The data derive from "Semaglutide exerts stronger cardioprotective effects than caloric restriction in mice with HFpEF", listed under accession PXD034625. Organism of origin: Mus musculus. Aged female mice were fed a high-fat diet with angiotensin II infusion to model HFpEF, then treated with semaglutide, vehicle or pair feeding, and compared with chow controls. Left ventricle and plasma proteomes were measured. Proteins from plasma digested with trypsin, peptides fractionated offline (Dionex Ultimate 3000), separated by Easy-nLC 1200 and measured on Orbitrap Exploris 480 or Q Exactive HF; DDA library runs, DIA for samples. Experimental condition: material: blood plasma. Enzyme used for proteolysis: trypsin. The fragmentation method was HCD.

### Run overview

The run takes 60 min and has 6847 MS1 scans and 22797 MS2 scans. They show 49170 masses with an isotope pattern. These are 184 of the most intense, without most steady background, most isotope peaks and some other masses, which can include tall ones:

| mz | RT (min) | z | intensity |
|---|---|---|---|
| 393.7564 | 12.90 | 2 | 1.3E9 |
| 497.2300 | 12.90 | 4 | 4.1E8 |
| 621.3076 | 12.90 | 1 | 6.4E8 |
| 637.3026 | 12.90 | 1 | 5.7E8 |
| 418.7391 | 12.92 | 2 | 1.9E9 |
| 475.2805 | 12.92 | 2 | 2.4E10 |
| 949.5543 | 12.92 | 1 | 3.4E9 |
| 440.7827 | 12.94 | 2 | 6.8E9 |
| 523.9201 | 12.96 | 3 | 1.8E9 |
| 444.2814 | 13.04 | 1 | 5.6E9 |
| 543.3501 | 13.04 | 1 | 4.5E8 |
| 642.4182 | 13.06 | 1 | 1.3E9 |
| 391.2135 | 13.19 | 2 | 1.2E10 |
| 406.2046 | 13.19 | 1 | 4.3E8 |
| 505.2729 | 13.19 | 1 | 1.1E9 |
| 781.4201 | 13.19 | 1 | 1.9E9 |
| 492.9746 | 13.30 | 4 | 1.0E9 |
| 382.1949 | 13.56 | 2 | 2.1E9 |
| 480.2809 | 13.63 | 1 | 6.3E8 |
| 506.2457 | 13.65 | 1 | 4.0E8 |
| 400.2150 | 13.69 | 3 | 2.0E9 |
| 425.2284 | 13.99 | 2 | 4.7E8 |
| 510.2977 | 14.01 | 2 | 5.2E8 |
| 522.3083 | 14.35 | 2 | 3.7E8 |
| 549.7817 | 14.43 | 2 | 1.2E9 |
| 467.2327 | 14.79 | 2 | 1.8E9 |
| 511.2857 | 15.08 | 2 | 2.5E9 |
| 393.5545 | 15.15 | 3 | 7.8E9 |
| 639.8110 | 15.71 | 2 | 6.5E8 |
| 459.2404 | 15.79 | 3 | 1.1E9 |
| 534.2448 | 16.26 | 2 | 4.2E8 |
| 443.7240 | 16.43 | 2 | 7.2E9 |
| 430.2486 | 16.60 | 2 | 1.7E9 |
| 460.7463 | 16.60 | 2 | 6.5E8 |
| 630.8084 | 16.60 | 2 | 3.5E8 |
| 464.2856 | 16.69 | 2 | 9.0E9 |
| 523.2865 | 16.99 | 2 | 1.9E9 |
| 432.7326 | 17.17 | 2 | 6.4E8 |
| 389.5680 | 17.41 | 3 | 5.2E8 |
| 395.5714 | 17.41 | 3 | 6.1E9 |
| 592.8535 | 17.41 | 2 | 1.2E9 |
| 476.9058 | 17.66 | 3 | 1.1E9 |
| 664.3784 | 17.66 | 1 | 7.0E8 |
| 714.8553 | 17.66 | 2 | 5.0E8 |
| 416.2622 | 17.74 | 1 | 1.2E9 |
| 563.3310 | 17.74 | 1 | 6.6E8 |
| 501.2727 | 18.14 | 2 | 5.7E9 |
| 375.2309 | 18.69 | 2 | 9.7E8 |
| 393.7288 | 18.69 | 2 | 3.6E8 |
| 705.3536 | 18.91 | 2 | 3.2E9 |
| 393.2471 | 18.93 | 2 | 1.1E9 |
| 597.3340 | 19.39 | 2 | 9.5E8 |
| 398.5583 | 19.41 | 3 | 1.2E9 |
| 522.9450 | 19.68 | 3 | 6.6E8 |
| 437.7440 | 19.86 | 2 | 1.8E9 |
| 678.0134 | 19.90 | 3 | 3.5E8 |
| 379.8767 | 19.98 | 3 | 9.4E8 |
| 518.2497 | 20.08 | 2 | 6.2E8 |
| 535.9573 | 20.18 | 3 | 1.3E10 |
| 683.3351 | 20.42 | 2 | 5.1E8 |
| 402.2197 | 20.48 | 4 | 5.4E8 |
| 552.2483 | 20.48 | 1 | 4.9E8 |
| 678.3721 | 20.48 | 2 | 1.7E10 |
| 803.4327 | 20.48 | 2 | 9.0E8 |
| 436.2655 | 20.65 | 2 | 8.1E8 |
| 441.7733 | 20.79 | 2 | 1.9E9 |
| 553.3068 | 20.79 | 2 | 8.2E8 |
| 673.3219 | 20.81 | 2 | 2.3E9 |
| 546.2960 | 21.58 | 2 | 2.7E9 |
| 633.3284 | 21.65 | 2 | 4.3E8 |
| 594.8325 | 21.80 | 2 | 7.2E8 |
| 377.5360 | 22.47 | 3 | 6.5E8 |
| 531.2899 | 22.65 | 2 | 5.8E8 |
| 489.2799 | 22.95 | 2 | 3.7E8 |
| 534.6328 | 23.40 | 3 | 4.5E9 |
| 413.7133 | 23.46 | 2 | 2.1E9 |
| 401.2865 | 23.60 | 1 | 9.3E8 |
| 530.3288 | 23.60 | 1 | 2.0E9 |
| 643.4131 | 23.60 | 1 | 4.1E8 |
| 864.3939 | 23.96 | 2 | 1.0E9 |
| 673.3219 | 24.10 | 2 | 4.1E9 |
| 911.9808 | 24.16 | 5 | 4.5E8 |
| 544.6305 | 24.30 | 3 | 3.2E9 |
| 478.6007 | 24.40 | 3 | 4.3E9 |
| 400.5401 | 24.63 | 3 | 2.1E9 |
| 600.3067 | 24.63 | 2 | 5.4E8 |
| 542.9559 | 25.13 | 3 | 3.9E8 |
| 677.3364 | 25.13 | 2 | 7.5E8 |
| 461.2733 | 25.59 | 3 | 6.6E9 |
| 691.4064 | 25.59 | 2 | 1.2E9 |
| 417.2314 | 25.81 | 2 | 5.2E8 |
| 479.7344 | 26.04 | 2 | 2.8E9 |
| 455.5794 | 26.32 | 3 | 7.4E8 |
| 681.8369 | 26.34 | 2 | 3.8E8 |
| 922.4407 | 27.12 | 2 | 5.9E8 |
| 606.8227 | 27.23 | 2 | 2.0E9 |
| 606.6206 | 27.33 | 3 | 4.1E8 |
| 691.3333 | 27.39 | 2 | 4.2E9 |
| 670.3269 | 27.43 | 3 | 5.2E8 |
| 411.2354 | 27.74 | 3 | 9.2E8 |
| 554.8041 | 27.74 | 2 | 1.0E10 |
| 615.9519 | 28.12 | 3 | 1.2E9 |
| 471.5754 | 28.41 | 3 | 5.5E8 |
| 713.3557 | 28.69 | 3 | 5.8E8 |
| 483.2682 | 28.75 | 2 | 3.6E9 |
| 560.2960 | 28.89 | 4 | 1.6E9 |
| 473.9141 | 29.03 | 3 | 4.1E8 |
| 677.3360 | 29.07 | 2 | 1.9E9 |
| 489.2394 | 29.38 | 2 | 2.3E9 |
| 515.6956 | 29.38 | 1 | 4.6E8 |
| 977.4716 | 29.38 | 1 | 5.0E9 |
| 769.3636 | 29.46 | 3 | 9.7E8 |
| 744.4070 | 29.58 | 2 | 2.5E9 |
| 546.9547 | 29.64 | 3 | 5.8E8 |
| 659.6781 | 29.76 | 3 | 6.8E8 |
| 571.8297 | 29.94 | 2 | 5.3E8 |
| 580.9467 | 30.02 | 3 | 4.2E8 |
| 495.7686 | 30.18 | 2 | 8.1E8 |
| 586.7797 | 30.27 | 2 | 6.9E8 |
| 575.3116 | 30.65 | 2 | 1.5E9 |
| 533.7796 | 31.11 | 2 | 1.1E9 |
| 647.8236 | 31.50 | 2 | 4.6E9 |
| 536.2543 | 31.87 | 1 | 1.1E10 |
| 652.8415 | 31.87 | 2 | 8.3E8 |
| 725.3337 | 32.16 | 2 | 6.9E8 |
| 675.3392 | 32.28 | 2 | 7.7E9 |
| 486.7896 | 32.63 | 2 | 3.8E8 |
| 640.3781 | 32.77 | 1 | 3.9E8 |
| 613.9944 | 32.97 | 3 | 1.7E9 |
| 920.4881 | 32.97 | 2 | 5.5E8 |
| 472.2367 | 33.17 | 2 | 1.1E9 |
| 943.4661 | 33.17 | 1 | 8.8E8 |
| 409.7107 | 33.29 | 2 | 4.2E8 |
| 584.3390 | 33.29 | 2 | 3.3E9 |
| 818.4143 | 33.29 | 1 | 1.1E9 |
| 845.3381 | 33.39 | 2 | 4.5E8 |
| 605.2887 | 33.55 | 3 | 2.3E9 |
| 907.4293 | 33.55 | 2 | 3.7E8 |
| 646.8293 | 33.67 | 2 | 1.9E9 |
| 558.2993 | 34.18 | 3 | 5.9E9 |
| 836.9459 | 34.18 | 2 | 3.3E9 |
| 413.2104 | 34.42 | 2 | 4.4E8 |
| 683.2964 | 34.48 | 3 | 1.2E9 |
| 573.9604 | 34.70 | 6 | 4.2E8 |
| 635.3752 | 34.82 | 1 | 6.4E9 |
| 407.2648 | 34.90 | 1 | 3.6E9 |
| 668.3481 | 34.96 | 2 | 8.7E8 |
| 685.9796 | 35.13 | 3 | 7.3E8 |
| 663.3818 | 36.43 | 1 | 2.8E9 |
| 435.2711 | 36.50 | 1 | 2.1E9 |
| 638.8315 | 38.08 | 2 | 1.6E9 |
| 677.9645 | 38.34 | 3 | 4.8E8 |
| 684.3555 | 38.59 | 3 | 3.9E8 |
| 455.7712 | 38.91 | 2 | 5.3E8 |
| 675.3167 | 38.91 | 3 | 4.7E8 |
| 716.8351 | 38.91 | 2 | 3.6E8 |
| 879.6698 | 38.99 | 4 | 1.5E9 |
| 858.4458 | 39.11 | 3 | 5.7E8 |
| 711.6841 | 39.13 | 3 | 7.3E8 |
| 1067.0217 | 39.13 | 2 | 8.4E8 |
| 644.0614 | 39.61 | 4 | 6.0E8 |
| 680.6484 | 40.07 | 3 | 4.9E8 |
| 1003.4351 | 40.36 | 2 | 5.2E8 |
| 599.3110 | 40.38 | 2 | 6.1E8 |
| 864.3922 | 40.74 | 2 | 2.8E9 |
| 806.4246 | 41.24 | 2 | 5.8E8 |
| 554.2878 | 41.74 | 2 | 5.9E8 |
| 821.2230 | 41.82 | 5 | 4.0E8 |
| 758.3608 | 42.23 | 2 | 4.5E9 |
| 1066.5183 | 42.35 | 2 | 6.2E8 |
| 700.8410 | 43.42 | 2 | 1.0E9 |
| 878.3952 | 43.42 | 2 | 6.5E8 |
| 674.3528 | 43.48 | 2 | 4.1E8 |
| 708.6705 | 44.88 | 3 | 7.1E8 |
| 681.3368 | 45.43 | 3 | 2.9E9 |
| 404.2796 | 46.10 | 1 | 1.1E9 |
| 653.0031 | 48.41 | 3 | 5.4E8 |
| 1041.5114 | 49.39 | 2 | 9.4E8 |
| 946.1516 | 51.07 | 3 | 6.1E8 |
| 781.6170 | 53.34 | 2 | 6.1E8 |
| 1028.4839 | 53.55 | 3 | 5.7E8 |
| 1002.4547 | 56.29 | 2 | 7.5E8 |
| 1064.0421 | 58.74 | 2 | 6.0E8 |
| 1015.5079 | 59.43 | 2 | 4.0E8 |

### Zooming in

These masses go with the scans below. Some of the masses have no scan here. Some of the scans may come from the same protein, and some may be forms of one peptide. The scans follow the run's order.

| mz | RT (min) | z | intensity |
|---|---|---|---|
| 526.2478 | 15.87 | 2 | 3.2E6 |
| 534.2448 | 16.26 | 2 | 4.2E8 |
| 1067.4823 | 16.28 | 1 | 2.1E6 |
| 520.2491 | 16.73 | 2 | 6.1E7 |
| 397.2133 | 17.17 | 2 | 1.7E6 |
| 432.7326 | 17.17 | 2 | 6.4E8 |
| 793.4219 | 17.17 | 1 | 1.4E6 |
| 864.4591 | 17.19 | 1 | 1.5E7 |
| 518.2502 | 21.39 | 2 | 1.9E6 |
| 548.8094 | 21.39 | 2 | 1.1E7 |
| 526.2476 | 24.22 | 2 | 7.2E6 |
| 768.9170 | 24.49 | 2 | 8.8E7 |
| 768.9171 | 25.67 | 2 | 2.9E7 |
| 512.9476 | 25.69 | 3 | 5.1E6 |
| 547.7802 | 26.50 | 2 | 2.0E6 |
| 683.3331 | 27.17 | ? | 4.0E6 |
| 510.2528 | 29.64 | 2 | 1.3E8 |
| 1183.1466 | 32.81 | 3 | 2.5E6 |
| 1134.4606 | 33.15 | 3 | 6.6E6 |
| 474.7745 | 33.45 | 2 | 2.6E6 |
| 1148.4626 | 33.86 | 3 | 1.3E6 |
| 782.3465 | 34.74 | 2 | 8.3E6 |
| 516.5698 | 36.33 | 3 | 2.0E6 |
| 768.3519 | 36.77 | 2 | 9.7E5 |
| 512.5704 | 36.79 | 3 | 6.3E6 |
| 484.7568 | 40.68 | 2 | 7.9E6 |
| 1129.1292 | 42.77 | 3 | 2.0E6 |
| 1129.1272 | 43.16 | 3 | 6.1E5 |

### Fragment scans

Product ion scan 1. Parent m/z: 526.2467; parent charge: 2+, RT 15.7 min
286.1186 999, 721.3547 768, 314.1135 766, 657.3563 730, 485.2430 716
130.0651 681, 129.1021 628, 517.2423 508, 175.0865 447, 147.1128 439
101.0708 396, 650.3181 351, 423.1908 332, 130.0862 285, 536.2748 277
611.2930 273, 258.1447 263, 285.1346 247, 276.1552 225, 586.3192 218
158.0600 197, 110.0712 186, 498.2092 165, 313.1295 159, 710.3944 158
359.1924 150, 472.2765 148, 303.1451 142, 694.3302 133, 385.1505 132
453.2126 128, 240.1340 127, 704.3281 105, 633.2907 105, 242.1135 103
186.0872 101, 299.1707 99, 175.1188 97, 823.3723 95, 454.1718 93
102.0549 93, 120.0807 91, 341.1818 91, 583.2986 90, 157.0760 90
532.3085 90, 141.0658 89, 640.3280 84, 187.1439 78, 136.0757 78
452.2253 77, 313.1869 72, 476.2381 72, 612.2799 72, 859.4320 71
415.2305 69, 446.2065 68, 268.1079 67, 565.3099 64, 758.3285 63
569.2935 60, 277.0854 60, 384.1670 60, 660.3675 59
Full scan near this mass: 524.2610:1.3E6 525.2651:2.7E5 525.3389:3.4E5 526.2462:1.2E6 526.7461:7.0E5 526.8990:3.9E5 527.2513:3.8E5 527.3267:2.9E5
Fragment matches: y1 147.1128, y2 276.1552, y3 423.1908, y4 536.2748, y5 650.3181, y6 721.3547, y1-H2O 129.1021, y1-NH3 130.0862, y2-H2O 258.1447, y3-CH4SO 359.1924, y4-CH4SO 472.2765, y5-CH4SO 586.3192, y5-NH3 633.2907, y6-CH4SO 657.3563, y6-NH3 704.3281, y7-CH4SO 859.4320, y7-H2O²⁺ 453.2126, b2-H2O 313.1295, b2-NH3 314.1135, b3-H2O 384.1670, b3-NH3 385.1505, b4-H2O 498.2092, b5-H2O 611.2930, b5-NH3 612.2799, b6-H2O 758.3285, a1 101.0708, a2 303.1451, precursor-H2O²⁺ 517.2423, int AN 186.0872, int M(ox)E 277.0854, int ANL 299.1707, int ANLM(ox) 446.2065, Imm-E 102.0549
Proposed sequence: QW(ox)ANLM(ox)EK (medium, 75%)
Protein: Apolipoprotein E (Apoe, P08226), if the peptide is right

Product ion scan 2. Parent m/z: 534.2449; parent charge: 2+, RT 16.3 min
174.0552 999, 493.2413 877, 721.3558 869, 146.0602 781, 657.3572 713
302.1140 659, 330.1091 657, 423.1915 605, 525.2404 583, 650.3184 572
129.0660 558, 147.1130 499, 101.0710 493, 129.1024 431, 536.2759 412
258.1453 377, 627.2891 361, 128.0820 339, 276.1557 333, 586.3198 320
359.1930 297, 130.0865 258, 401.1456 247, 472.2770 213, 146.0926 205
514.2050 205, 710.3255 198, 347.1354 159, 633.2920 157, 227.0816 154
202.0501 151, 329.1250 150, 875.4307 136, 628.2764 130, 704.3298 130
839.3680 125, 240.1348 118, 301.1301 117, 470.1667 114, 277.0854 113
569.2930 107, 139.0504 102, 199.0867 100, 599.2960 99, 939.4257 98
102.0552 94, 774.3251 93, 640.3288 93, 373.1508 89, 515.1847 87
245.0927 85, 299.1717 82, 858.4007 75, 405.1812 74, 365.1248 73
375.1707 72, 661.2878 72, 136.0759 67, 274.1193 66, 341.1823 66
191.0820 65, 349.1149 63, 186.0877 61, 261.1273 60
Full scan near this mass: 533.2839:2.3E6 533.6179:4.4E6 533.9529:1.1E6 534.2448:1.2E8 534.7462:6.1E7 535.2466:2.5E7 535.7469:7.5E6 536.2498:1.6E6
Fragment matches: y1 147.1130, y2 276.1557, y3 423.1915, y4 536.2759, y5 650.3184, y6 721.3558, y7 939.4257, b2 347.1354, y1-H2O 129.1024, y1-NH3 130.0865, y2-H2O 258.1453, y3-CH4SO 359.1930, y3-H2O 405.1812, y4-CH4SO 472.2770, y5-CH4SO 586.3198, y5-NH3 633.2920, y6-CH4SO 657.3572, y6-NH3 704.3298, y7-CH4SO 875.4307, b2-H2O 329.1250, b2-NH3 330.1091, b3-NH3 401.1456, b4-H2O 514.2050, b4-NH3 515.1847, b5-H2O 627.2891, b5-NH3 628.2764, b6-H2O 774.3251, a1 101.0710, precursor-H2O²⁺ 525.2404, int AN 186.0877, int LM(ox) 261.1273, int M(ox)E 277.0854, int ANL 299.1717, int NLM(ox) 375.1707, Imm-E 102.0552
Proposed sequence: QW(diox)ANLM(ox)EK (fairly high, 90%)
Protein: Apolipoprotein E (Apoe, P08226)

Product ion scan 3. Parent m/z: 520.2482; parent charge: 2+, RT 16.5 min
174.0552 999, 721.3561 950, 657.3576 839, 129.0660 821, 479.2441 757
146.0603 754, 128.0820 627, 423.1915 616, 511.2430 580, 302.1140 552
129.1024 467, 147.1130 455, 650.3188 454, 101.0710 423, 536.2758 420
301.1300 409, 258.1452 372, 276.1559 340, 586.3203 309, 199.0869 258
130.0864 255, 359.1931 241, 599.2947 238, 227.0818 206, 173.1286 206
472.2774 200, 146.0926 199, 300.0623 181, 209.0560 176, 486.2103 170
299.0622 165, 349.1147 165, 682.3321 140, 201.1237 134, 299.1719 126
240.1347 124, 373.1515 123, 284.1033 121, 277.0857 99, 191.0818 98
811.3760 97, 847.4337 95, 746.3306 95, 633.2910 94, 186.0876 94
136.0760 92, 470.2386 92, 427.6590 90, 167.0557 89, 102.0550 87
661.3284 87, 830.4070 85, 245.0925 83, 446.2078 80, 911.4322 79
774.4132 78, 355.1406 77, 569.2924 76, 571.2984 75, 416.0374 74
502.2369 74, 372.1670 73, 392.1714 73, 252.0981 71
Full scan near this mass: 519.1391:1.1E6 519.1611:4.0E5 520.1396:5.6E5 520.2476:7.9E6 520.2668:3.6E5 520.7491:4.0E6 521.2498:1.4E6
Against scan 2, the neutral mass is about 27.99 Da lighter. Shared peaks include scan 2's y1, y2, y3, y4, y5 and y6. Shifted by that mass: scan 2's y7 to 911.4322.
Fragment matches: y1 147.1130, y2 276.1559, y3 423.1915, y4 536.2758, y5 650.3188, y6 721.3561, y7 911.4322, y1-H2O 129.1024, y1-NH3 130.0864, y2-H2O 258.1452, y3-CH4SO 359.1931, y4-CH4SO 472.2774, y5-CH4SO 586.3203, y5-NH3 633.2910, y6-CH4SO 657.3576, y7-CH4SO 847.4337, b2-H2O 301.1300, b2-NH3 302.1140, b3-H2O 372.1670, b3-NH3 373.1515, b4-H2O 486.2103, b5-H2O 599.2947, b6-H2O 746.3306, a1 101.0710, precursor-H2O²⁺ 511.2430, int ANL 299.1719, int ANLM(ox) 446.2078, Imm-E 102.0550
Proposed sequence: QW(kyn)ANLM(ox)EK (fairly high, 90%)
Protein: Apolipoprotein E (Apoe, P08226)

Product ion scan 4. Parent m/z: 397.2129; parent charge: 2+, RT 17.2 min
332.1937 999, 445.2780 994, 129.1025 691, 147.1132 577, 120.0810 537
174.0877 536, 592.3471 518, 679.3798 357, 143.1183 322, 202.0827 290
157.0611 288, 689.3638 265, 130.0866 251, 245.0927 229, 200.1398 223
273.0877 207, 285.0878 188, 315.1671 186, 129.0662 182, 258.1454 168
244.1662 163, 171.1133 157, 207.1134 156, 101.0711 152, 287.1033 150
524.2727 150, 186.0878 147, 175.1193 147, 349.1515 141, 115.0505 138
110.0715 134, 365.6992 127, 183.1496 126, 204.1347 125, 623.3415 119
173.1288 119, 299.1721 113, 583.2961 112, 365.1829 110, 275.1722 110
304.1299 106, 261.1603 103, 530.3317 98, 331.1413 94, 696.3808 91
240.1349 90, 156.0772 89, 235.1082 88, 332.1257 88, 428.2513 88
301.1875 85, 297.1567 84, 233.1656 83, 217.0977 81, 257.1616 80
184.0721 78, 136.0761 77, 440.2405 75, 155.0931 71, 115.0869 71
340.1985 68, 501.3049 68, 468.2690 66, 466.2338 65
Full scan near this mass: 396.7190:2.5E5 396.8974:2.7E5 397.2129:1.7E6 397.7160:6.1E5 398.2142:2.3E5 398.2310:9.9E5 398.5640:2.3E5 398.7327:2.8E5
Fragment matches: y1 147.1132, y2 275.1722, y3 332.1937, y4 445.2780, y5 592.3471, y6 679.3798, b2 202.0827, b3 349.1515, y1-H2O 129.1025, y1-NH3 130.0866, y2-H2O 257.1616, y2-NH3 258.1454, y3-NH3 315.1671, y4-NH3 428.2513, b2-H2O 184.0721, b3-H2O 331.1413, b3-NH3 332.1257, a2 174.0877, int LG-CO 143.1183, int LG 171.1133, int GQ 186.0878, int SF-CO 207.1134, int SF-H2O 217.0977, int FL-CO 233.1656, int SF 235.1082, int FL 261.1603, int LGQ 299.1721, Imm-Q 101.0711, Imm-F 120.0810
Proposed sequence: NSFLGQK (high, 99%)
Protein: Complement C4-B (C4b, P01029) (or a close relative)

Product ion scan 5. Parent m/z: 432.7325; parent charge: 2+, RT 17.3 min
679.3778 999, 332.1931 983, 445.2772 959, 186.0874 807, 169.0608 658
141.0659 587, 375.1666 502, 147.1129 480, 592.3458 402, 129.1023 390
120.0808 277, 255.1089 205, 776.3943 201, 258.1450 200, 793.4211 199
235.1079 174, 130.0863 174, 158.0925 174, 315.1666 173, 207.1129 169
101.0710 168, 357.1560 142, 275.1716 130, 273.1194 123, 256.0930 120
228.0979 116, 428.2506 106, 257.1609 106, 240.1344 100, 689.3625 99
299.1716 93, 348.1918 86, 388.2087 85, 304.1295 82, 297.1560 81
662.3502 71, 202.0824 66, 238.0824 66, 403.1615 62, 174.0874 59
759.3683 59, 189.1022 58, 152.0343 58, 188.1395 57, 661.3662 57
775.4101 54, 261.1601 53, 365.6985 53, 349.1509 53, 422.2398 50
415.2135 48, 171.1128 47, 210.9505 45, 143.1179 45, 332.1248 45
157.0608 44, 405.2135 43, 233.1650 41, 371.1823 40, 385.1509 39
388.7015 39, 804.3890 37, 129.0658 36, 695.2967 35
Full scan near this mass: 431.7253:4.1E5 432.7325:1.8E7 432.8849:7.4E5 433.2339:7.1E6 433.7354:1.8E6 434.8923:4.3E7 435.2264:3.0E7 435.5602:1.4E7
Against scan 4, the neutral mass is about 71.04 Da heavier. The two peak together, so the shorter may have broken off the longer in the ion source. Shared peaks include that scan's y1, y2, y3, y4, y5 and y6. Shifted by that mass: that scan's b2 to 273.1194 (b3 here).
Fragment matches: y1 147.1129, y2 275.1716, y3 332.1931, y4 445.2772, y5 592.3458, y6 679.3778, y7 793.4211, b2 186.0874, b3 273.1194, y1-H2O 129.1023, y1-NH3 130.0863, y2-H2O 257.1609, y2-NH3 258.1450, y3-NH3 315.1666, y4-NH3 428.2506, y6-H2O 661.3662, y6-NH3 662.3502, y7-H2O 775.4101, y7-NH3 776.3943, y7-H2O²⁺ 388.2087, y7-NH3²⁺ 388.7015, b2-NH3 169.0608, b3-H2O 255.1089, b3-NH3 256.0930, b4-NH3 403.1615, a2 158.0925, int LG-CO 143.1179, int LG 171.1128, int NS-CO 174.0874, int NS 202.0824, int SF-CO 207.1129, int FL-CO 233.1650, int SF 235.1079, int FL 261.1601, int LGQ 299.1716, int SFL 348.1918, int NSF 349.1509, int SFLG 405.2135, Imm-Q 101.0710, Imm-F 120.0808
Proposed sequence: ANSFLGQK (high, 99%)
Protein: Complement C4-B (C4b, P01029) (or a close relative)

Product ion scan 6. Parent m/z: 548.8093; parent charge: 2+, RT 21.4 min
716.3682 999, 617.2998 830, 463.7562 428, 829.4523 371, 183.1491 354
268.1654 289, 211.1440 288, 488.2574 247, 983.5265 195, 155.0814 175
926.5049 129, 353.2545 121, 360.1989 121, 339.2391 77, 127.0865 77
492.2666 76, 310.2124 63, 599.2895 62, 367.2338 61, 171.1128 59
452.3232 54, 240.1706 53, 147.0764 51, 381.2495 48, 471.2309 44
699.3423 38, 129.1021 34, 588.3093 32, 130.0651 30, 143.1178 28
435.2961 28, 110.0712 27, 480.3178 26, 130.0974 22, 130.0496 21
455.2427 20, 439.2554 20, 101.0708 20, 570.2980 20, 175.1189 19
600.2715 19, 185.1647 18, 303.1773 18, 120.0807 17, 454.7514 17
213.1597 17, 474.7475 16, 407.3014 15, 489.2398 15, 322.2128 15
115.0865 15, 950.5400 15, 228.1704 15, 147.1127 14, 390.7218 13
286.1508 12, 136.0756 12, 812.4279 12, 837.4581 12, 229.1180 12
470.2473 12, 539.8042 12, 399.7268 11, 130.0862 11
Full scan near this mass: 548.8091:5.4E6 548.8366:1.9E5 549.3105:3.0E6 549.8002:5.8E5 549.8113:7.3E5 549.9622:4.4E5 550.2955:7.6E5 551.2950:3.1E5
Fragment matches: y1 147.0764, y2 303.1773, y3 360.1989, y4 488.2574, y5 617.2998, y6 716.3682, y7 829.4523, y8 926.5049, y8²⁺ 463.7562, y9 983.5265, y9²⁺ 492.2666, b2 171.1128, b3 268.1654, b4 381.2495, b5 480.3178, b9 950.5400, y1-NH3 130.0496, y2-NH3 286.1508, y4-H2O 470.2473, y4-NH3 471.2309, y5-H2O 599.2895, y5-NH3 600.2715, y6-NH3 699.3423, y7-NH3 812.4279, y8-H2O²⁺ 454.7514, y8-NH3²⁺ 455.2427, a2 143.1178, a3 240.1706, a4 353.2545, a5 452.3232, precursor-H2O²⁺ 539.8042, int GP-CO 127.0865, int GP 155.0814, int PL-CO 183.1491, int LV-CO 185.1647, int PL 211.1440, int LV 213.1597, int VE 229.1180, int PLV 310.2124, int GPLV 367.2338, int PLVE 439.2554, Imm-Q 101.0708
Proposed sequence: LGPLVEQGRQ (high, 99%)
Protein: Apolipoprotein E (Apoe, P08226)

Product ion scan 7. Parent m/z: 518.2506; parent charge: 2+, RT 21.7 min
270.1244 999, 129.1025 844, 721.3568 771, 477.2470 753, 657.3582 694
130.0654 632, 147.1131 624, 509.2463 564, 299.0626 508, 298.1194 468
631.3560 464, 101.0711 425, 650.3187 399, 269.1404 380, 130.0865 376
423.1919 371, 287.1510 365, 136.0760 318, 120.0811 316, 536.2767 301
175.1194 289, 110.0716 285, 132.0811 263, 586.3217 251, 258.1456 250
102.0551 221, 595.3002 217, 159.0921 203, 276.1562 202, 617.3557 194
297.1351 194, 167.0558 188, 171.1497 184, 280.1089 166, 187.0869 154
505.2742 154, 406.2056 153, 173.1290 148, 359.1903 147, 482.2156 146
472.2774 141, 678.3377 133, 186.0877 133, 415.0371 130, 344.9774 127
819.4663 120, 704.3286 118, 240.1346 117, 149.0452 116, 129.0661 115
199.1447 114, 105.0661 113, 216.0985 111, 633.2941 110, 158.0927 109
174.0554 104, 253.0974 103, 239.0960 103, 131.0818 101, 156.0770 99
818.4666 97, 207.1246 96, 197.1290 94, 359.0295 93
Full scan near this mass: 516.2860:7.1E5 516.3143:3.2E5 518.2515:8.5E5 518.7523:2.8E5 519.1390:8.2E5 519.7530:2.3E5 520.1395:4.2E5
Compared with scan 3, this peptide measures about 4.00 Da lighter. The peaks in common include that scan's y1, y2, y3, y4, y5 and y6.
Fragment matches: y1 147.1131, y2 276.1562, y3 423.1919, y4 536.2767, y5 650.3187, y6 721.3568, y1-H2O 129.1025, y1-NH3 130.0865, y2-H2O 258.1456, y3-CH4SO 359.1903, y4-CH4SO 472.2774, y5-CH4SO 586.3217, y5-NH3 633.2941, y6-CH4SO 657.3582, y6-NH3 704.3286, b2-H2O 297.1351, b2-NH3 298.1194, b4-H2O 482.2156, b5-H2O 595.3002, a1 101.0711, a2 287.1510, precursor-H2O²⁺ 509.2463, Imm-E 102.0551, Imm-W 159.0921
Proposed sequence: QWANLM(ox)EK (high, 99%)
Protein: Apolipoprotein E (Apoe, P08226)

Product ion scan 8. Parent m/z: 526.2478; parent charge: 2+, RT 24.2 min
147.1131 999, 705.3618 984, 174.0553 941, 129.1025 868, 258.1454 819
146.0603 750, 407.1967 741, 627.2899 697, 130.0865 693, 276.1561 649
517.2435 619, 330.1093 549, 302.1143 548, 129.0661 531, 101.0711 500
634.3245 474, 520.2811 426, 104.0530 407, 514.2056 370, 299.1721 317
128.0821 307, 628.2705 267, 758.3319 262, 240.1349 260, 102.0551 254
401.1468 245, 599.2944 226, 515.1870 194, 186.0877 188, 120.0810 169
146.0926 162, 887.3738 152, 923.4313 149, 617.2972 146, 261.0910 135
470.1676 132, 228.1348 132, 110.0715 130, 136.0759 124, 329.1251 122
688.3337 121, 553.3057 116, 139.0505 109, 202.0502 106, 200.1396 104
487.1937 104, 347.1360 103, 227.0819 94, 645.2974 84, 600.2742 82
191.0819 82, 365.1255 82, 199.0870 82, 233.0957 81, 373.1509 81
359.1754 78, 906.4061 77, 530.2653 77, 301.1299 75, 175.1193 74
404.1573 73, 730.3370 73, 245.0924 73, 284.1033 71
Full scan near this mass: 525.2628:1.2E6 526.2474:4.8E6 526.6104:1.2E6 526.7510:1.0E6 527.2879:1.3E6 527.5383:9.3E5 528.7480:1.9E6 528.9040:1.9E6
Relative to scan 2, this peptide measures about 15.99 Da lighter. Recurring here: scan 2's b2, y1 and y2. Moved by the same mass: scan 2's y3 to 407.1967, y4 to 520.2811, y5 to 634.3245, y6 to 705.3618, y7 to 923.4313.
Fragment matches: y1 147.1131, y2 276.1561, y3 407.1967, y4 520.2811, y5 634.3245, y6 705.3618, y7 923.4313, b2 347.1360, b5 645.2974, y1-H2O 129.1025, y1-NH3 130.0865, y2-H2O 258.1454, y5-NH3 617.2972, y6-NH3 688.3337, y7-NH3 906.4061, b2-H2O 329.1251, b2-NH3 330.1093, b3-NH3 401.1468, b4-H2O 514.2056, b4-NH3 515.1870, b5-H2O 627.2899, b5-NH3 628.2705, b6-H2O 758.3319, b7-H2O 887.3738, a1 101.0711, precursor-H2O²⁺ 517.2435, int AN 186.0877, int NL-CO 200.1396, int NL 228.1348, int ME-CO 233.0957, int ME 261.0910, int ANL 299.1721, int NLM 359.1754, int W(diox)AN 404.1573, Imm-E 102.0551, Imm-M 104.0530
Proposed sequence: QW(diox)ANLMEK (fairly high, 90%)
Protein: Apolipoprotein E (Apoe, P08226)

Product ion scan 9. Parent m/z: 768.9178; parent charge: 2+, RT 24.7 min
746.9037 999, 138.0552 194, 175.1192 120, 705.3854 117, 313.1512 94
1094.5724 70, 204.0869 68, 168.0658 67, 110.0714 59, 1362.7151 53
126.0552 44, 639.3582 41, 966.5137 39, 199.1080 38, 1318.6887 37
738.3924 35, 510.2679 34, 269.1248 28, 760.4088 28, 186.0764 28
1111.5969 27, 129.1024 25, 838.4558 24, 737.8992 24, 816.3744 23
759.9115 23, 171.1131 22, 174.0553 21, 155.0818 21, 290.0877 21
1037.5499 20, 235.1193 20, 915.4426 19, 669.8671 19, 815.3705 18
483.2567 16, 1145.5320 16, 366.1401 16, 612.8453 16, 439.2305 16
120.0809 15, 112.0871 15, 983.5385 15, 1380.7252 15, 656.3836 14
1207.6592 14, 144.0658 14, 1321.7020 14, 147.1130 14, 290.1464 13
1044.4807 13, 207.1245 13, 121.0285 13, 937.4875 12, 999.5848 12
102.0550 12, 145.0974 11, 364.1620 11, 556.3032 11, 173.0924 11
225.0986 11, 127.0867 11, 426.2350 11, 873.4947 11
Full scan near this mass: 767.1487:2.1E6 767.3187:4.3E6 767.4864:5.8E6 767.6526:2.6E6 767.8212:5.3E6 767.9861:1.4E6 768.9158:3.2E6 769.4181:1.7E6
Fragment matches: y1 175.1192, y2 290.1464, y5 656.3836, y9 983.5385, y11 1111.5969, y11²⁺ 556.3032, y12²⁺ 612.8453, y13²⁺ 669.8671, y14²⁺ 705.3854, b2 199.1080, b3 313.1512, b4 426.2350, b5 483.2567, b14 1362.7151, y5-NH3 639.3582, y7-NH3 838.4558, y9-NH3 966.5137, y10-NH3 1037.5499, y11-NH3 1094.5724, y12-NH3 1207.6592, y13-NH3 1321.7020, a2 171.1131, precursor-H2O²⁺ 759.9115, precursor-NH3²⁺ 760.4088, Imm-R-NH3 112.0871
Proposed sequence: (+26)-TANLGAGAAQPLRDR (fairly high, 85%)
Protein: Apolipoprotein E (Apoe, P08226)

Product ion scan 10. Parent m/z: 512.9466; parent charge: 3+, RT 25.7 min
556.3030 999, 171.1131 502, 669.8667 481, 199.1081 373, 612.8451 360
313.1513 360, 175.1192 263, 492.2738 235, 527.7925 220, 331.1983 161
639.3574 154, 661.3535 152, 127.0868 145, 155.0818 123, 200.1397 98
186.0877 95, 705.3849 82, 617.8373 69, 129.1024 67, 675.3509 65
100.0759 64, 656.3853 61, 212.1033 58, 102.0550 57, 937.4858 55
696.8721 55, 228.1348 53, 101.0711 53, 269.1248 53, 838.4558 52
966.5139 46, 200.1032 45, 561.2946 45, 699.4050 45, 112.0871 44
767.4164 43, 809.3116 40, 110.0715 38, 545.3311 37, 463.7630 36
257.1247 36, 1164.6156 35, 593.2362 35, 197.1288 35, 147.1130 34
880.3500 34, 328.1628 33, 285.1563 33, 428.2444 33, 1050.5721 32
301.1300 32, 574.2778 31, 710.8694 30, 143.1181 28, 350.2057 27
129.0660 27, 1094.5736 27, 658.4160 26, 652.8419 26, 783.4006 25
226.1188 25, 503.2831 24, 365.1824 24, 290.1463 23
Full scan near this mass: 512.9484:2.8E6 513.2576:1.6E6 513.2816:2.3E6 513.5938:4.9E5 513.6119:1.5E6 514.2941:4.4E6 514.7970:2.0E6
The same neutral mass as scan 9, in a different charge state. The peaks in common include scan 9's b3, y1, y2, y5, y11²⁺, y12²⁺, y13²⁺ and y14²⁺.
Fragment matches: y1 175.1192, y2 290.1463, y5 656.3853, y7²⁺ 428.2444, y8²⁺ 463.7630, y9²⁺ 492.2738, y10²⁺ 527.7925, y11²⁺ 556.3030, y12²⁺ 612.8451, y13²⁺ 669.8667, y14²⁺ 705.3849, b2 199.1081, b3 313.1513, y5-NH3 639.3574, y6-NH3 767.4164, y7-NH3 838.4558, y9-NH3 966.5139, y11-NH3 1094.5736, y13-NH3²⁺ 661.3535, y14-NH3²⁺ 696.8721, a1 100.0759, a2 171.1131, a3 285.1563, int GA 129.0660, int AN 186.0877, int AQ 200.1032, int NL-CO 200.1397, int QP 226.1188, int NL 228.1348, int GAGA 257.1247, int GAAQ 328.1628, Imm-Q 101.0711, Imm-R-NH3 112.0871
Proposed sequence: (+26)-TANLGAGAAQPLRDR (fairly high, 85%)
Protein: Apolipoprotein E (Apoe, P08226)

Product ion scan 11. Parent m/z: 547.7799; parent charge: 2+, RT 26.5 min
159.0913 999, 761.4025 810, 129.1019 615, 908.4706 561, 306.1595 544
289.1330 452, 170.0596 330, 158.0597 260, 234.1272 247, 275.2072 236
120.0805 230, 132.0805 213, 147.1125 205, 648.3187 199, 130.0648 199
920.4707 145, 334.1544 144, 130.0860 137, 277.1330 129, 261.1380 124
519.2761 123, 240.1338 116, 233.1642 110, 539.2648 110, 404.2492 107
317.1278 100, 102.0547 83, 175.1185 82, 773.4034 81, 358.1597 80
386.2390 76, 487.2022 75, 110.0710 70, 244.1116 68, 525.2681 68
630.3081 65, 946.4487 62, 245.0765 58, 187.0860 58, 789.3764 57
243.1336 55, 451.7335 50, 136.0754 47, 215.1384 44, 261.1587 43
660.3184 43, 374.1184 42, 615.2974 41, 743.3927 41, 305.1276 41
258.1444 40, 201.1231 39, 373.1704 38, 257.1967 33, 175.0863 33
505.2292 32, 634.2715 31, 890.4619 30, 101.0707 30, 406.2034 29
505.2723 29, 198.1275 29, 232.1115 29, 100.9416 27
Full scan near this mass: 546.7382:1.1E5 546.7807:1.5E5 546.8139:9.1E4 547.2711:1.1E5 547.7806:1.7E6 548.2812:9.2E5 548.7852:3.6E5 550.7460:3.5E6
Fragment matches: y1 147.1125, y2 275.2072, y3 404.2492, y4 519.2761, y5 648.3187, y6 761.4025, y7 908.4706, b2 334.1544, y1-H2O 129.1019, y1-NH3 130.0860, y2-H2O 257.1967, y3-H2O 386.2390, y5-H2O 630.3081, y6-H2O 743.3927, y7-H2O 890.4619, a2 306.1595, precursor-NH3²⁺ 539.2648, int LE-CO 215.1384, int FL-CO 233.1642, int EK-H2O 240.1338, int LE 243.1336, int ED 245.0765, int EK 258.1444, int FL 261.1587, int LED 358.1597, int DEK 373.1704, int EDE 374.1184, int LEDE 487.2022, int FLED 505.2292, Imm-E 102.0547, Imm-F 120.0805, Imm-W 159.0913
Proposed sequence: WFLEDEKK (high, 99%)
Protein: Transcobalamin-2 (Tcn2, O88968)

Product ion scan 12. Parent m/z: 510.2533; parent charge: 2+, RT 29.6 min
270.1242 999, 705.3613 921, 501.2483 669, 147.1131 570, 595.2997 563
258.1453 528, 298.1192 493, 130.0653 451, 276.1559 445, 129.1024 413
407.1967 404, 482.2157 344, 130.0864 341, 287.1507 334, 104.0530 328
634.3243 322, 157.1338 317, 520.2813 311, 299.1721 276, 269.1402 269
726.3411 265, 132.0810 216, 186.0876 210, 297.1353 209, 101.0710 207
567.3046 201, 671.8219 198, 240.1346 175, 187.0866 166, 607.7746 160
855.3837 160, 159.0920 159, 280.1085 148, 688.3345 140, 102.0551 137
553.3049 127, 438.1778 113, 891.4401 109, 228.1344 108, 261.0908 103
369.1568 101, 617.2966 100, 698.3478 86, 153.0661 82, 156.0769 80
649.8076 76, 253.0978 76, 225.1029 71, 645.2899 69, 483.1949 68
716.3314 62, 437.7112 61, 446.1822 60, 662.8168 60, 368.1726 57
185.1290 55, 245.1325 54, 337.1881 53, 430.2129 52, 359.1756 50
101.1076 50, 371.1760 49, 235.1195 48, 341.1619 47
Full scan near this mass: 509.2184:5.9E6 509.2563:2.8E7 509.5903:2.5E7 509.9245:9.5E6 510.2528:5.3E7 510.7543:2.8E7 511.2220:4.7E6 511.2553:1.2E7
Compared with scan 7, this peptide measures about 15.99 Da lighter. Recurring here: scan 7's y1 and y2. Shifted by that mass: scan 7's y3 to 407.1967, y4 to 520.2813, y5 to 634.3243, y6 to 705.3613.
Fragment matches: y1 147.1131, y2 276.1559, y3 407.1967, y4 520.2813, y5 634.3243, y6 705.3613, y7 891.4401, y1-H2O 129.1024, y1-NH3 130.0864, y2-H2O 258.1453, y5-NH3 617.2966, y6-NH3 688.3345, y7-NH3²⁺ 437.7112, b2-H2O 297.1353, b2-NH3 298.1192, b3-H2O 368.1726, b3-NH3 369.1568, b4-H2O 482.2157, b4-NH3 483.1949, b5-H2O 595.2997, b6-H2O 726.3411, b7-H2O 855.3837, a1 101.0710, a2 287.1507, precursor-H2O²⁺ 501.2483, int AN 186.0876, int NL 228.1344, int LM 245.1325, int ME 261.0908, int ANL 299.1721, int NLM 359.1756, int ANLM 430.2129, Imm-K 101.1076, Imm-E 102.0551, Imm-M 104.0530, Imm-W 159.0920
Proposed sequence: QWANLMEK (high, 99%)
Protein: Apolipoprotein E (Apoe, P08226)

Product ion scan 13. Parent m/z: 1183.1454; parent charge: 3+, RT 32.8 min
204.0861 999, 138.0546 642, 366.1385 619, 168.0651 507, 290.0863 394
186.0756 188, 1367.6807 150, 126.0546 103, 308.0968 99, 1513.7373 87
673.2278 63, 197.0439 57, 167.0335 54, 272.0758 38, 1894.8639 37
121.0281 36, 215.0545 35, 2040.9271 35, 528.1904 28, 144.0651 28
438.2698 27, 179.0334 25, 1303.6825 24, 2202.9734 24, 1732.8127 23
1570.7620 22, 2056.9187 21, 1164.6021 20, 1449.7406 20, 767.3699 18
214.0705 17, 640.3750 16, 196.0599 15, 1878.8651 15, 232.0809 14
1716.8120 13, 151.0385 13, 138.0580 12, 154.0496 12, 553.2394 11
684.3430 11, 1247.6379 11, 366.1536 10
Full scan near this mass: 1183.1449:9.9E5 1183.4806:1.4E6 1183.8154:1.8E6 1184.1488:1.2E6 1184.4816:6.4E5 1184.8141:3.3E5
Fragment matches: y5 553.2394, y7 767.3699, HexNAc fragment oxonium 138.0546, HexNAc fragment oxonium 144.0651, HexNAc-2H2O oxonium 168.0651, HexNAc-H2O oxonium 186.0756, HexNAc oxonium 204.0861, NeuGc-H2O oxonium 290.0863, NeuGc oxonium 308.0968, HexHexNAc oxonium 366.1385, Hex2HexNAc oxonium 528.1904, Y1²⁺ 684.3430, Y0 1164.6021, Y1 1367.6807, Y1+Fuc 1513.7373, Y2 1570.7620, Y2+Fuc 1716.8120, Y3 1732.8127, Y4 1894.8639, Y5 2056.9187
Proposed sequence: ALN(HexNAc4Hex5Fuc1NeuGc2)VTLSSM(ox)GR (fairly high, 90%)
Protein: Complement C4-B (C4b, P01029)

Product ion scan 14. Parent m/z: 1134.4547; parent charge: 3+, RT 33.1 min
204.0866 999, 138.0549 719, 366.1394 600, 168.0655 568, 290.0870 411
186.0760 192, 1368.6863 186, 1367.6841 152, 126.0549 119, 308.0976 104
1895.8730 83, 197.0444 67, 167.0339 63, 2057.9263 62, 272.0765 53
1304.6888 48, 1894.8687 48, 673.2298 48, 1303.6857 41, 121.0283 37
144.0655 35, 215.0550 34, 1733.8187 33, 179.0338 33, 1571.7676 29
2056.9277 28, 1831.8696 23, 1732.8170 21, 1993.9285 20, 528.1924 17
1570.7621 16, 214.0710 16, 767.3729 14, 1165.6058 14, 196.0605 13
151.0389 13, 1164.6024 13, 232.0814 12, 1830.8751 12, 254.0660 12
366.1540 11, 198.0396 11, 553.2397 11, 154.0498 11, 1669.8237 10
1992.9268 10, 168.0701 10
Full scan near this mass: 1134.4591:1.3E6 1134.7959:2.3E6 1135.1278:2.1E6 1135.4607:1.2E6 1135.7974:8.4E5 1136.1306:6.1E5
Fragment matches: y5 553.2397, y7 767.3729, HexNAc fragment oxonium 138.0549, HexNAc fragment oxonium 144.0655, HexNAc-2H2O oxonium 168.0655, HexNAc-H2O oxonium 186.0760, HexNAc oxonium 204.0866, NeuGc-H2O oxonium 290.0870, NeuGc oxonium 308.0976, HexHexNAc oxonium 366.1394, Hex2HexNAc oxonium 528.1924, Y0 1164.6024, Y1 1367.6841, Y2 1570.7621, Y3 1732.8170, Y4 1894.8687, Y5 2056.9277, Y0+i 1165.6058, Y1+i 1368.6863, Y2+i 1571.7676, Y3+i 1733.8187, Y4+i 1895.8730, Y5+i 2057.9263
Proposed sequence: ALN(HexNAc4Hex5NeuGc2)VTLSSM(ox)GR (fairly high, 90%)
Protein: Complement C4-B (C4b, P01029)

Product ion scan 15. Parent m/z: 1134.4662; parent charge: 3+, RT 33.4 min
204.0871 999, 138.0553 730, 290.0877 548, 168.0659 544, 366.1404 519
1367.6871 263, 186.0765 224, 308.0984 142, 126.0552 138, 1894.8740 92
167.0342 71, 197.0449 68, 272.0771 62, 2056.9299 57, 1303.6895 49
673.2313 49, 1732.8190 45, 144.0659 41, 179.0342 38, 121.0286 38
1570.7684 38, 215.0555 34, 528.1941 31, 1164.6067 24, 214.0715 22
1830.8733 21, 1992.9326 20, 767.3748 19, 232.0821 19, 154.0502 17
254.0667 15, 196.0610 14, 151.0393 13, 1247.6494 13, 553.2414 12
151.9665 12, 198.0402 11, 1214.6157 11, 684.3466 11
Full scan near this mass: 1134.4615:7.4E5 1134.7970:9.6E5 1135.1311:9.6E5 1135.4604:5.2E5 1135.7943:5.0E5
Fragment matches: y5 553.2414, y7 767.3748, HexNAc fragment oxonium 138.0553, HexNAc fragment oxonium 144.0659, HexNAc-2H2O oxonium 168.0659, HexNAc-H2O oxonium 186.0765, HexNAc oxonium 204.0871, NeuGc-H2O oxonium 290.0877, NeuGc oxonium 308.0984, HexHexNAc oxonium 366.1404, Hex2HexNAc oxonium 528.1941, Y1²⁺ 684.3466, Y0 1164.6067, Y1 1367.6871, Y2 1570.7684, Y3 1732.8190, Y4 1894.8740, Y5 2056.9299
Proposed sequence: ALN(HexNAc4Hex5NeuGc2)VTLSSM(ox)GR (fairly high, 90%)
Protein: Complement C4-B (C4b, P01029)

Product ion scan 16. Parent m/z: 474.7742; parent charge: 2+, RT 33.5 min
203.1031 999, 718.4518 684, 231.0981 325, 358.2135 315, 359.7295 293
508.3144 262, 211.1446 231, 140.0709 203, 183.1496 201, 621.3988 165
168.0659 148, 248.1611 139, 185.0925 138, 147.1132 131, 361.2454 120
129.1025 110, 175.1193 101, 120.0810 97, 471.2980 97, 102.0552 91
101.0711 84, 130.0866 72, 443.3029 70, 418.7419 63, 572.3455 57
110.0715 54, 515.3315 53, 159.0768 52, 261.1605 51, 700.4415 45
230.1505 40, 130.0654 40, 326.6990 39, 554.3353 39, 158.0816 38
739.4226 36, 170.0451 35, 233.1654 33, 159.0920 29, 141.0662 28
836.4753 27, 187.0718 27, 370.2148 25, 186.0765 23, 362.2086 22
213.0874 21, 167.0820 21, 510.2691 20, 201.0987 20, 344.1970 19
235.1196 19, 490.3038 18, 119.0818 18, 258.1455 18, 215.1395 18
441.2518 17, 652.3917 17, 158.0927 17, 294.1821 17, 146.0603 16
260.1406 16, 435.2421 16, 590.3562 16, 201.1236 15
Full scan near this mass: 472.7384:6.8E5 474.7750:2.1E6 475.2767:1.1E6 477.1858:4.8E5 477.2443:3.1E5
Fragment matches: y1 147.1132, y2 248.1611, y3 361.2454, y4 508.3144, y5 621.3988, y6 718.4518, y6²⁺ 359.7295, b2 231.0981, y1-H2O 129.1025, y1-NH3 130.0866, y2-H2O 230.1505, y4-H2O 490.3038, y6-H2O 700.4415, b2-H2O 213.0874, a2 203.1031, int PL-CO 183.1496, int PL 211.1446, int LT 215.1395, int LF-CO 233.1654, int LF 261.1605, int FLT-H2O 344.1970, int PLF 358.2135, int FLT 362.2086, int PLFL 471.2980, int PLFLT 572.3455, Imm-E 102.0552, Imm-F 120.0810
Proposed sequence: TEPLFLTK (high, 99%)
Protein: Collagen alpha-3(VI) chain (Col6a3, E9PWQ3)

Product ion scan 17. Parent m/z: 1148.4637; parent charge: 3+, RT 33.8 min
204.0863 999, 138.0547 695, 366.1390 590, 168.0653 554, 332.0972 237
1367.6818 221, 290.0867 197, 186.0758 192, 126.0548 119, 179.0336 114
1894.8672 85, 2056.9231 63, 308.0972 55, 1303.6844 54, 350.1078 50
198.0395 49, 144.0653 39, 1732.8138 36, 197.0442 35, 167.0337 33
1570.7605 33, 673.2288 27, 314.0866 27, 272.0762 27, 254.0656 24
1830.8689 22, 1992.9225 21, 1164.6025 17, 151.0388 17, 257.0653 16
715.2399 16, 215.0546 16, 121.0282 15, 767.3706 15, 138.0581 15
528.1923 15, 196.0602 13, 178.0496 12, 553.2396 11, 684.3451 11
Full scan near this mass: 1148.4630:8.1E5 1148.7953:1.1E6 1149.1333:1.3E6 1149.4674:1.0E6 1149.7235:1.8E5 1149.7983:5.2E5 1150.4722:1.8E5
Fragment matches: y5 553.2396, y7 767.3706, HexNAc fragment oxonium 138.0547, HexNAc fragment oxonium 144.0653, HexNAc-2H2O oxonium 168.0653, HexNAc-H2O oxonium 186.0758, HexNAc oxonium 204.0863, NeuGc-H2O oxonium 290.0867, NeuGc oxonium 308.0972, HexHexNAc oxonium 366.1390, Hex2HexNAc oxonium 528.1923, Y1²⁺ 684.3451, Y0 1164.6025, Y1 1367.6818, Y2 1570.7605, Y3 1732.8138, Y4 1894.8672, Y5 2056.9231
Proposed sequence: ALN(HexNAc5Hex4NeuGc2)VTLSSM(ox)GR with an M+1 precursor (fairly high, 90%)
Protein: Complement C4-B (C4b, P01029)

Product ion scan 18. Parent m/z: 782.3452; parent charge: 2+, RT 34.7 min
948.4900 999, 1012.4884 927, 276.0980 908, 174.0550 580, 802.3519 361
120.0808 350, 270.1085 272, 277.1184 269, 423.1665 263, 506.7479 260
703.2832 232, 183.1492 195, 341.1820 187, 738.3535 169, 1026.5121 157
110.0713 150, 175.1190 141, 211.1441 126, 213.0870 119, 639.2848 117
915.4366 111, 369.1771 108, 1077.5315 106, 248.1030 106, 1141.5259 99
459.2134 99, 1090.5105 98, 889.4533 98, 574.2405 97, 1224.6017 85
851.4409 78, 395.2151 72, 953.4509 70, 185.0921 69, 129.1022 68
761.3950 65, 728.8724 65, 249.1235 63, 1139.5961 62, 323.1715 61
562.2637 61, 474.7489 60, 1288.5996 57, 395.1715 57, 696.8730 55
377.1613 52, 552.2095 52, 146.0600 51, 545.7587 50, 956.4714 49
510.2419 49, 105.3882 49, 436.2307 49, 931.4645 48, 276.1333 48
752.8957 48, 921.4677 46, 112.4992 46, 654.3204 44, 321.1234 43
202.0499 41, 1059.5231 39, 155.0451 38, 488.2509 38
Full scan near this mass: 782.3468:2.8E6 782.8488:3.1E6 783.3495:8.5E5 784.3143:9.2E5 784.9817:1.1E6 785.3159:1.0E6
Fragment matches: y1 175.1190, y3 459.2134, y4 574.2405, y5 703.2832, y6 802.3519, y7 915.4366, y8 1012.4884, y8²⁺ 506.7479, y9 1141.5259, y10 1288.5996, b2 276.0980, b3 423.1665, b4 552.2095, y3-CH4SO 395.2151, y4-CH4SO 510.2419, y5-CH4SO 639.2848, y6-CH4SO 738.3535, y7-CH4SO 851.4409, y8-CH4SO 948.4900, y8-CH4SO²⁺ 474.7489, y9-CH4SO 1077.5315, y9-H2O²⁺ 562.2637, y10-CH4SO 1224.6017, a2 248.1030, a3 395.1715, int PI-CO 183.1492, int PI 211.1441, int FE-CO 249.1235, int FE 277.1184, Imm-H 110.0713, Imm-F 120.0808
Proposed sequence: GW(diox)FEPIVEDM(ox)HR (medium, 80%); else GW(diox)FEPIVEDMH(ox)R (very low, 5%)
These differ only in where the modification sits.
Protein: Apolipoprotein E (Apoe, P08226)

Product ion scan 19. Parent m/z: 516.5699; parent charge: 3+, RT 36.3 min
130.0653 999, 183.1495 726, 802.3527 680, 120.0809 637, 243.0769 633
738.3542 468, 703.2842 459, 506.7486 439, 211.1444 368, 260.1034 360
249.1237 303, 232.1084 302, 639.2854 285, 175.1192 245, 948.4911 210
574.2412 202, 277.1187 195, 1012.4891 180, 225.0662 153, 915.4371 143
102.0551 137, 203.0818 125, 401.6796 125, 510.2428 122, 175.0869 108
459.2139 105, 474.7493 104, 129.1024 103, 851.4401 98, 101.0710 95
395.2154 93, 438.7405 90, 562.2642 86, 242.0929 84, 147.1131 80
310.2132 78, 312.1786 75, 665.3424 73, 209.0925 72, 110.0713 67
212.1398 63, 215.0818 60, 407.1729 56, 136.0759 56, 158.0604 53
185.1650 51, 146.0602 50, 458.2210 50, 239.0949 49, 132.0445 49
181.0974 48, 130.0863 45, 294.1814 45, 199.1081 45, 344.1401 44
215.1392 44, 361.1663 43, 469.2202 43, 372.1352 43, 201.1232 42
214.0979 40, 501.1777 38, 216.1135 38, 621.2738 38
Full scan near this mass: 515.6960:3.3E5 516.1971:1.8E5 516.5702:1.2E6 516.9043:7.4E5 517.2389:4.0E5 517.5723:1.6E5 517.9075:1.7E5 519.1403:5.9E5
Fragment matches: y1 175.1192, y2 312.1786, y3 459.2139, y4 574.2412, y5 703.2842, y6 802.3527, y6²⁺ 401.6796, y7 915.4371, y7²⁺ 458.2210, y8 1012.4891, y8²⁺ 506.7486, b2 260.1034, b3 407.1729, y3-CH4SO 395.2154, y4-CH4SO 510.2428, y5-CH4SO 639.2854, y6-CH4SO 738.3542, y7-CH4SO 851.4401, y8-CH4SO 948.4911, y8-CH4SO²⁺ 474.7493, y9-H2O²⁺ 562.2642, b2-H2O 242.0929, a2 232.1084, int PIV 310.2132, Imm-E 102.0551, Imm-H 110.0713, Imm-F 120.0809
Proposed sequence: GW(ox)FEPIVEDM(ox)HR (medium, 75%)
Protein: Apolipoprotein E (Apoe, P08226), if the peptide is right

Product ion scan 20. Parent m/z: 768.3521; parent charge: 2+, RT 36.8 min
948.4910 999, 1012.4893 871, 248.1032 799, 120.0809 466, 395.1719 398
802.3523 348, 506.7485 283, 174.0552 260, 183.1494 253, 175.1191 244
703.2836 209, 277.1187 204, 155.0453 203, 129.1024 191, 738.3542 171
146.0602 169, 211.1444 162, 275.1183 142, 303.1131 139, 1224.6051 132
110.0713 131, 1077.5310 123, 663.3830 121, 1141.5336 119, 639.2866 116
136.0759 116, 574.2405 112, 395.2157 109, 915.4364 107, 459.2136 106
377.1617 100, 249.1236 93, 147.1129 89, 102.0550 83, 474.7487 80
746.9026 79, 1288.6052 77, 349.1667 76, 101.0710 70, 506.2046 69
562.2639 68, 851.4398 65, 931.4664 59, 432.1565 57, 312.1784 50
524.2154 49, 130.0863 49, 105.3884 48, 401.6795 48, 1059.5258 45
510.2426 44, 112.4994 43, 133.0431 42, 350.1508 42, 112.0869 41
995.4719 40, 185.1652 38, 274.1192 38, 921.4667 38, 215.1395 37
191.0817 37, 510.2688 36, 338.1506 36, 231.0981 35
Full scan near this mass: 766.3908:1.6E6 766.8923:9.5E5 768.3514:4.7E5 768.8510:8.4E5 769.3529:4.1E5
Fragment matches: y1 175.1191, y2 312.1784, y3 459.2136, y4 574.2405, y5 703.2836, y6 802.3523, y6²⁺ 401.6795, y7 915.4364, y8 1012.4893, y8²⁺ 506.7485, y9 1141.5336, y10 1288.6052, b2 248.1032, b3 395.1719, b4 524.2154, y3-CH4SO 395.2157, y4-CH4SO 510.2426, y5-CH4SO 639.2866, y6-CH4SO 738.3542, y7-CH4SO 851.4398, y8-CH4SO 948.4910, y8-NH3 995.4719, y8-CH4SO²⁺ 474.7487, y9-CH4SO 1077.5310, y9-H2O²⁺ 562.2639, y10-CH4SO 1224.6051, b3-H2O 377.1617, b4-H2O 506.2046, int PI-CO 183.1494, int PI 211.1444, int FE-CO 249.1236, int FE 277.1187, int W(kyn)F 338.1506, Imm-E 102.0550, Imm-H 110.0713, Imm-R-NH3 112.0869, Imm-F 120.0809
Proposed sequence: GW(kyn)FEPIVEDM(ox)HR (fairly high, 85%)
Protein: Apolipoprotein E (Apoe, P08226)

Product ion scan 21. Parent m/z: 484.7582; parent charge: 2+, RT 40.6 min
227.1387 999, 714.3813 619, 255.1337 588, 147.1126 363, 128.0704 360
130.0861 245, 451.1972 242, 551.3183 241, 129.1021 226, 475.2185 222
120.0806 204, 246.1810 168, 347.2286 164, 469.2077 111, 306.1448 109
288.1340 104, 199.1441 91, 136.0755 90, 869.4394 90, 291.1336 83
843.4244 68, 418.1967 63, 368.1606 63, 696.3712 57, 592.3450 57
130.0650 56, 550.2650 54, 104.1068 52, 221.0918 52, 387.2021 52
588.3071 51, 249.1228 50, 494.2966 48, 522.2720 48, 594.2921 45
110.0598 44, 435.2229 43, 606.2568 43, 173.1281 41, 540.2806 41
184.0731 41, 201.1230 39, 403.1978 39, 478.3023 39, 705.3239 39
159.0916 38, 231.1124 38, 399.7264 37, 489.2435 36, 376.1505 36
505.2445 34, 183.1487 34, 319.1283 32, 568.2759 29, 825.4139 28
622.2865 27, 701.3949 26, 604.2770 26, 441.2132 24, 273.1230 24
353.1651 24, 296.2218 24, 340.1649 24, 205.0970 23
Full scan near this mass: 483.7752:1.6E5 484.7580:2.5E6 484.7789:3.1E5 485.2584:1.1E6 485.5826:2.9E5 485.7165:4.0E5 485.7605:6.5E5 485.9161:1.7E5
Fragment matches: y1 147.1126, y2 246.1810, y3 347.2286, y4 494.2966, y5 551.3183, y6 714.3813, y7 843.4244, b2 255.1337, b3 418.1967, b4 475.2185, b5 622.2865, y1-H2O 129.1021, y1-NH3 130.0861, y6-H2O 696.3712, y7-H2O 825.4139, b5-H2O 604.2770, b6-H2O 705.3239, a2 227.1387, a5 594.2921, int TV-CO 173.1281, int TV 201.1230, int GF 205.0970, int YG 221.0918, int FT-H2O 231.1124, int FT 249.1228, int GFT-H2O 288.1340, int GFT 306.1448, int YGF 368.1606, int YGFT 469.2077, Imm-F 120.0806, Imm-Y 136.0755
Proposed sequence: (+26)-VEYGFTVK (fairly high, 85%)
Protein: Complement C4-B (C4b, P01029) (or a close relative)

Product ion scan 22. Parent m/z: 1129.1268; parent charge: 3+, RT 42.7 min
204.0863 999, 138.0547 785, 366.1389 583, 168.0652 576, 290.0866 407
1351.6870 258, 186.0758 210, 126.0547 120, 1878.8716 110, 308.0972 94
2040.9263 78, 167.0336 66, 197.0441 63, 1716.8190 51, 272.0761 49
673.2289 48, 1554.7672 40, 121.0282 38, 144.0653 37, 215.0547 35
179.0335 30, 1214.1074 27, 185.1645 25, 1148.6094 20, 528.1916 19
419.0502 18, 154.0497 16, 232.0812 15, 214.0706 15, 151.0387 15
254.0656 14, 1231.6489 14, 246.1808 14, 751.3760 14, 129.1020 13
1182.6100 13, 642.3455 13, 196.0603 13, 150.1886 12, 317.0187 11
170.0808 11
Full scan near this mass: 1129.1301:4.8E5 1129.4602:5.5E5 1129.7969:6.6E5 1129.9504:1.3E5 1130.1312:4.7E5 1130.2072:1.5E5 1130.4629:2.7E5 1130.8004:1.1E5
Fragment matches: no assignments
Proposed sequence: no peptide assigned

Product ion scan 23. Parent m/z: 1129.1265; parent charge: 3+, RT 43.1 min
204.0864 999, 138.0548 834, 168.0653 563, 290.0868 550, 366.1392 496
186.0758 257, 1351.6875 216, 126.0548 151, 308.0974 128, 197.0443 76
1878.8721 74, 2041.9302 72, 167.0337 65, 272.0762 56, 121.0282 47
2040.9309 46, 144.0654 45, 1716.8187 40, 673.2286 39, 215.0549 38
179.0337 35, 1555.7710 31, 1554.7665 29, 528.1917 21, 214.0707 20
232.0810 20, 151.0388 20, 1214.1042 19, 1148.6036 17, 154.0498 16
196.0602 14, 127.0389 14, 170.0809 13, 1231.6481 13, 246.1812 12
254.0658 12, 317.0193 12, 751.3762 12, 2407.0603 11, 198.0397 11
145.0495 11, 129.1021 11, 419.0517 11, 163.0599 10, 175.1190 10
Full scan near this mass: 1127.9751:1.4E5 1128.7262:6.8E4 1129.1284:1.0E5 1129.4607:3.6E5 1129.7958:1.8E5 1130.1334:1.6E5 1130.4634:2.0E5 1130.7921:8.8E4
Fragment matches: y1 175.1190, y7 751.3762, HexNAc fragment oxonium 138.0548, HexNAc fragment oxonium 144.0654, HexNAc-2H2O oxonium 168.0653, HexNAc-H2O oxonium 186.0758, HexNAc oxonium 204.0864, NeuGc-H2O oxonium 290.0868, NeuGc oxonium 308.0974, HexHexNAc oxonium 366.1392, Hex2HexNAc oxonium 528.1917, Y0 1148.6036, Y1 1351.6875, Y2 1554.7665, Y3 1716.8187, Y4 1878.8721, Y5 2040.9309, Y2+i 1555.7710, Y5+i 2041.9302
Proposed sequence: ALN(HexNAc4Hex5NeuGc2)VTLSSMGR (fairly high, 90%)
Protein: Complement C4-B (C4b, P01029)

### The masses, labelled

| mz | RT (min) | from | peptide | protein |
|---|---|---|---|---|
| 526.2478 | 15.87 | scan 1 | QW(ox)ANLM(ox)EK (uncertain) | Apoe, if the peptide is right |
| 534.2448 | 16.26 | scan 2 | QW(diox)ANLM(ox)EK | Apoe |
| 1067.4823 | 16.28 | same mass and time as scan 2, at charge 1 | QW(diox)ANLM(ox)EK | Apoe |
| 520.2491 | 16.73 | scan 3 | QW(kyn)ANLM(ox)EK | Apoe |
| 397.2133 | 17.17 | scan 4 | NSFLGQK | C4b (or a close relative) |
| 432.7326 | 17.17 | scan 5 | ANSFLGQK | C4b (or a close relative) |
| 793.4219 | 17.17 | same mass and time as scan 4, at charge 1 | NSFLGQK | C4b (or a close relative) |
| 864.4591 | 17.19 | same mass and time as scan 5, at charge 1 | ANSFLGQK | C4b (or a close relative) |
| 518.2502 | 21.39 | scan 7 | QWANLM(ox)EK | Apoe |
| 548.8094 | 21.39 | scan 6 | LGPLVEQGRQ | Apoe |
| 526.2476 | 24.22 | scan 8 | QW(diox)ANLMEK | Apoe |
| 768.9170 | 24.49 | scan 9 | (+26)-TANLGAGAAQPLRDR | Apoe |
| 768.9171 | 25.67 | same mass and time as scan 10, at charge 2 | (+26)-TANLGAGAAQPLRDR | Apoe |
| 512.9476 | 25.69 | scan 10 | (+26)-TANLGAGAAQPLRDR | Apoe |
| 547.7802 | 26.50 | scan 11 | WFLEDEKK | Tcn2 |
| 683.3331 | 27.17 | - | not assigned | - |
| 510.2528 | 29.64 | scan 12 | QWANLMEK | Apoe |
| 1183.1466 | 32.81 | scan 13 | ALN(HexNAc4Hex5Fuc1NeuGc2)VTLSSM(ox)GR | C4b |
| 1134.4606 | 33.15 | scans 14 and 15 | ALN(HexNAc4Hex5NeuGc2)VTLSSM(ox)GR | C4b |
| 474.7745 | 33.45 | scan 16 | TEPLFLTK | Col6a3 |
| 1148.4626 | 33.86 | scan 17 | ALN(HexNAc5Hex4NeuGc2)VTLSSM(ox)GR with an M+1 precursor | C4b |
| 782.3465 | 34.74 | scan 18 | GW(diox)FEPIVEDM(ox)HR (site uncertain) | Apoe |
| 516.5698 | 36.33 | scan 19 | GW(ox)FEPIVEDM(ox)HR (uncertain) | Apoe, if the peptide is right |
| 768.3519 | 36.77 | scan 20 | GW(kyn)FEPIVEDM(ox)HR | Apoe |
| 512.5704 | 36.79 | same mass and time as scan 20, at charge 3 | GW(kyn)FEPIVEDM(ox)HR | Apoe |
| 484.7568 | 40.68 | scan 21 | (+26)-VEYGFTVK | C4b (or a close relative) |
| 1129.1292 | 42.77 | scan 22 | not assigned | - |
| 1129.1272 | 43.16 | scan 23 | ALN(HexNAc4Hex5NeuGc2)VTLSSMGR | C4b |

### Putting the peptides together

- Scans 2, 3, 6, 7, 8, 9, 10, 12, 18 and 20: 4 peptides of Apolipoprotein E (Apoe, P08226). These scans cover residues 191-200, 202-216 and 273-292 of its 311 residues. Scans 1 and 19 may belong here too.
- Scans 4, 5, 13, 14, 15, 17, 21 and 23: 4 peptides of Complement C4-B (C4b, P01029). These scans cover residues 1171-1178, 1322-1332 and 1617-1624 of its 1738 residues. 3 of the peptides could also come from a close relative.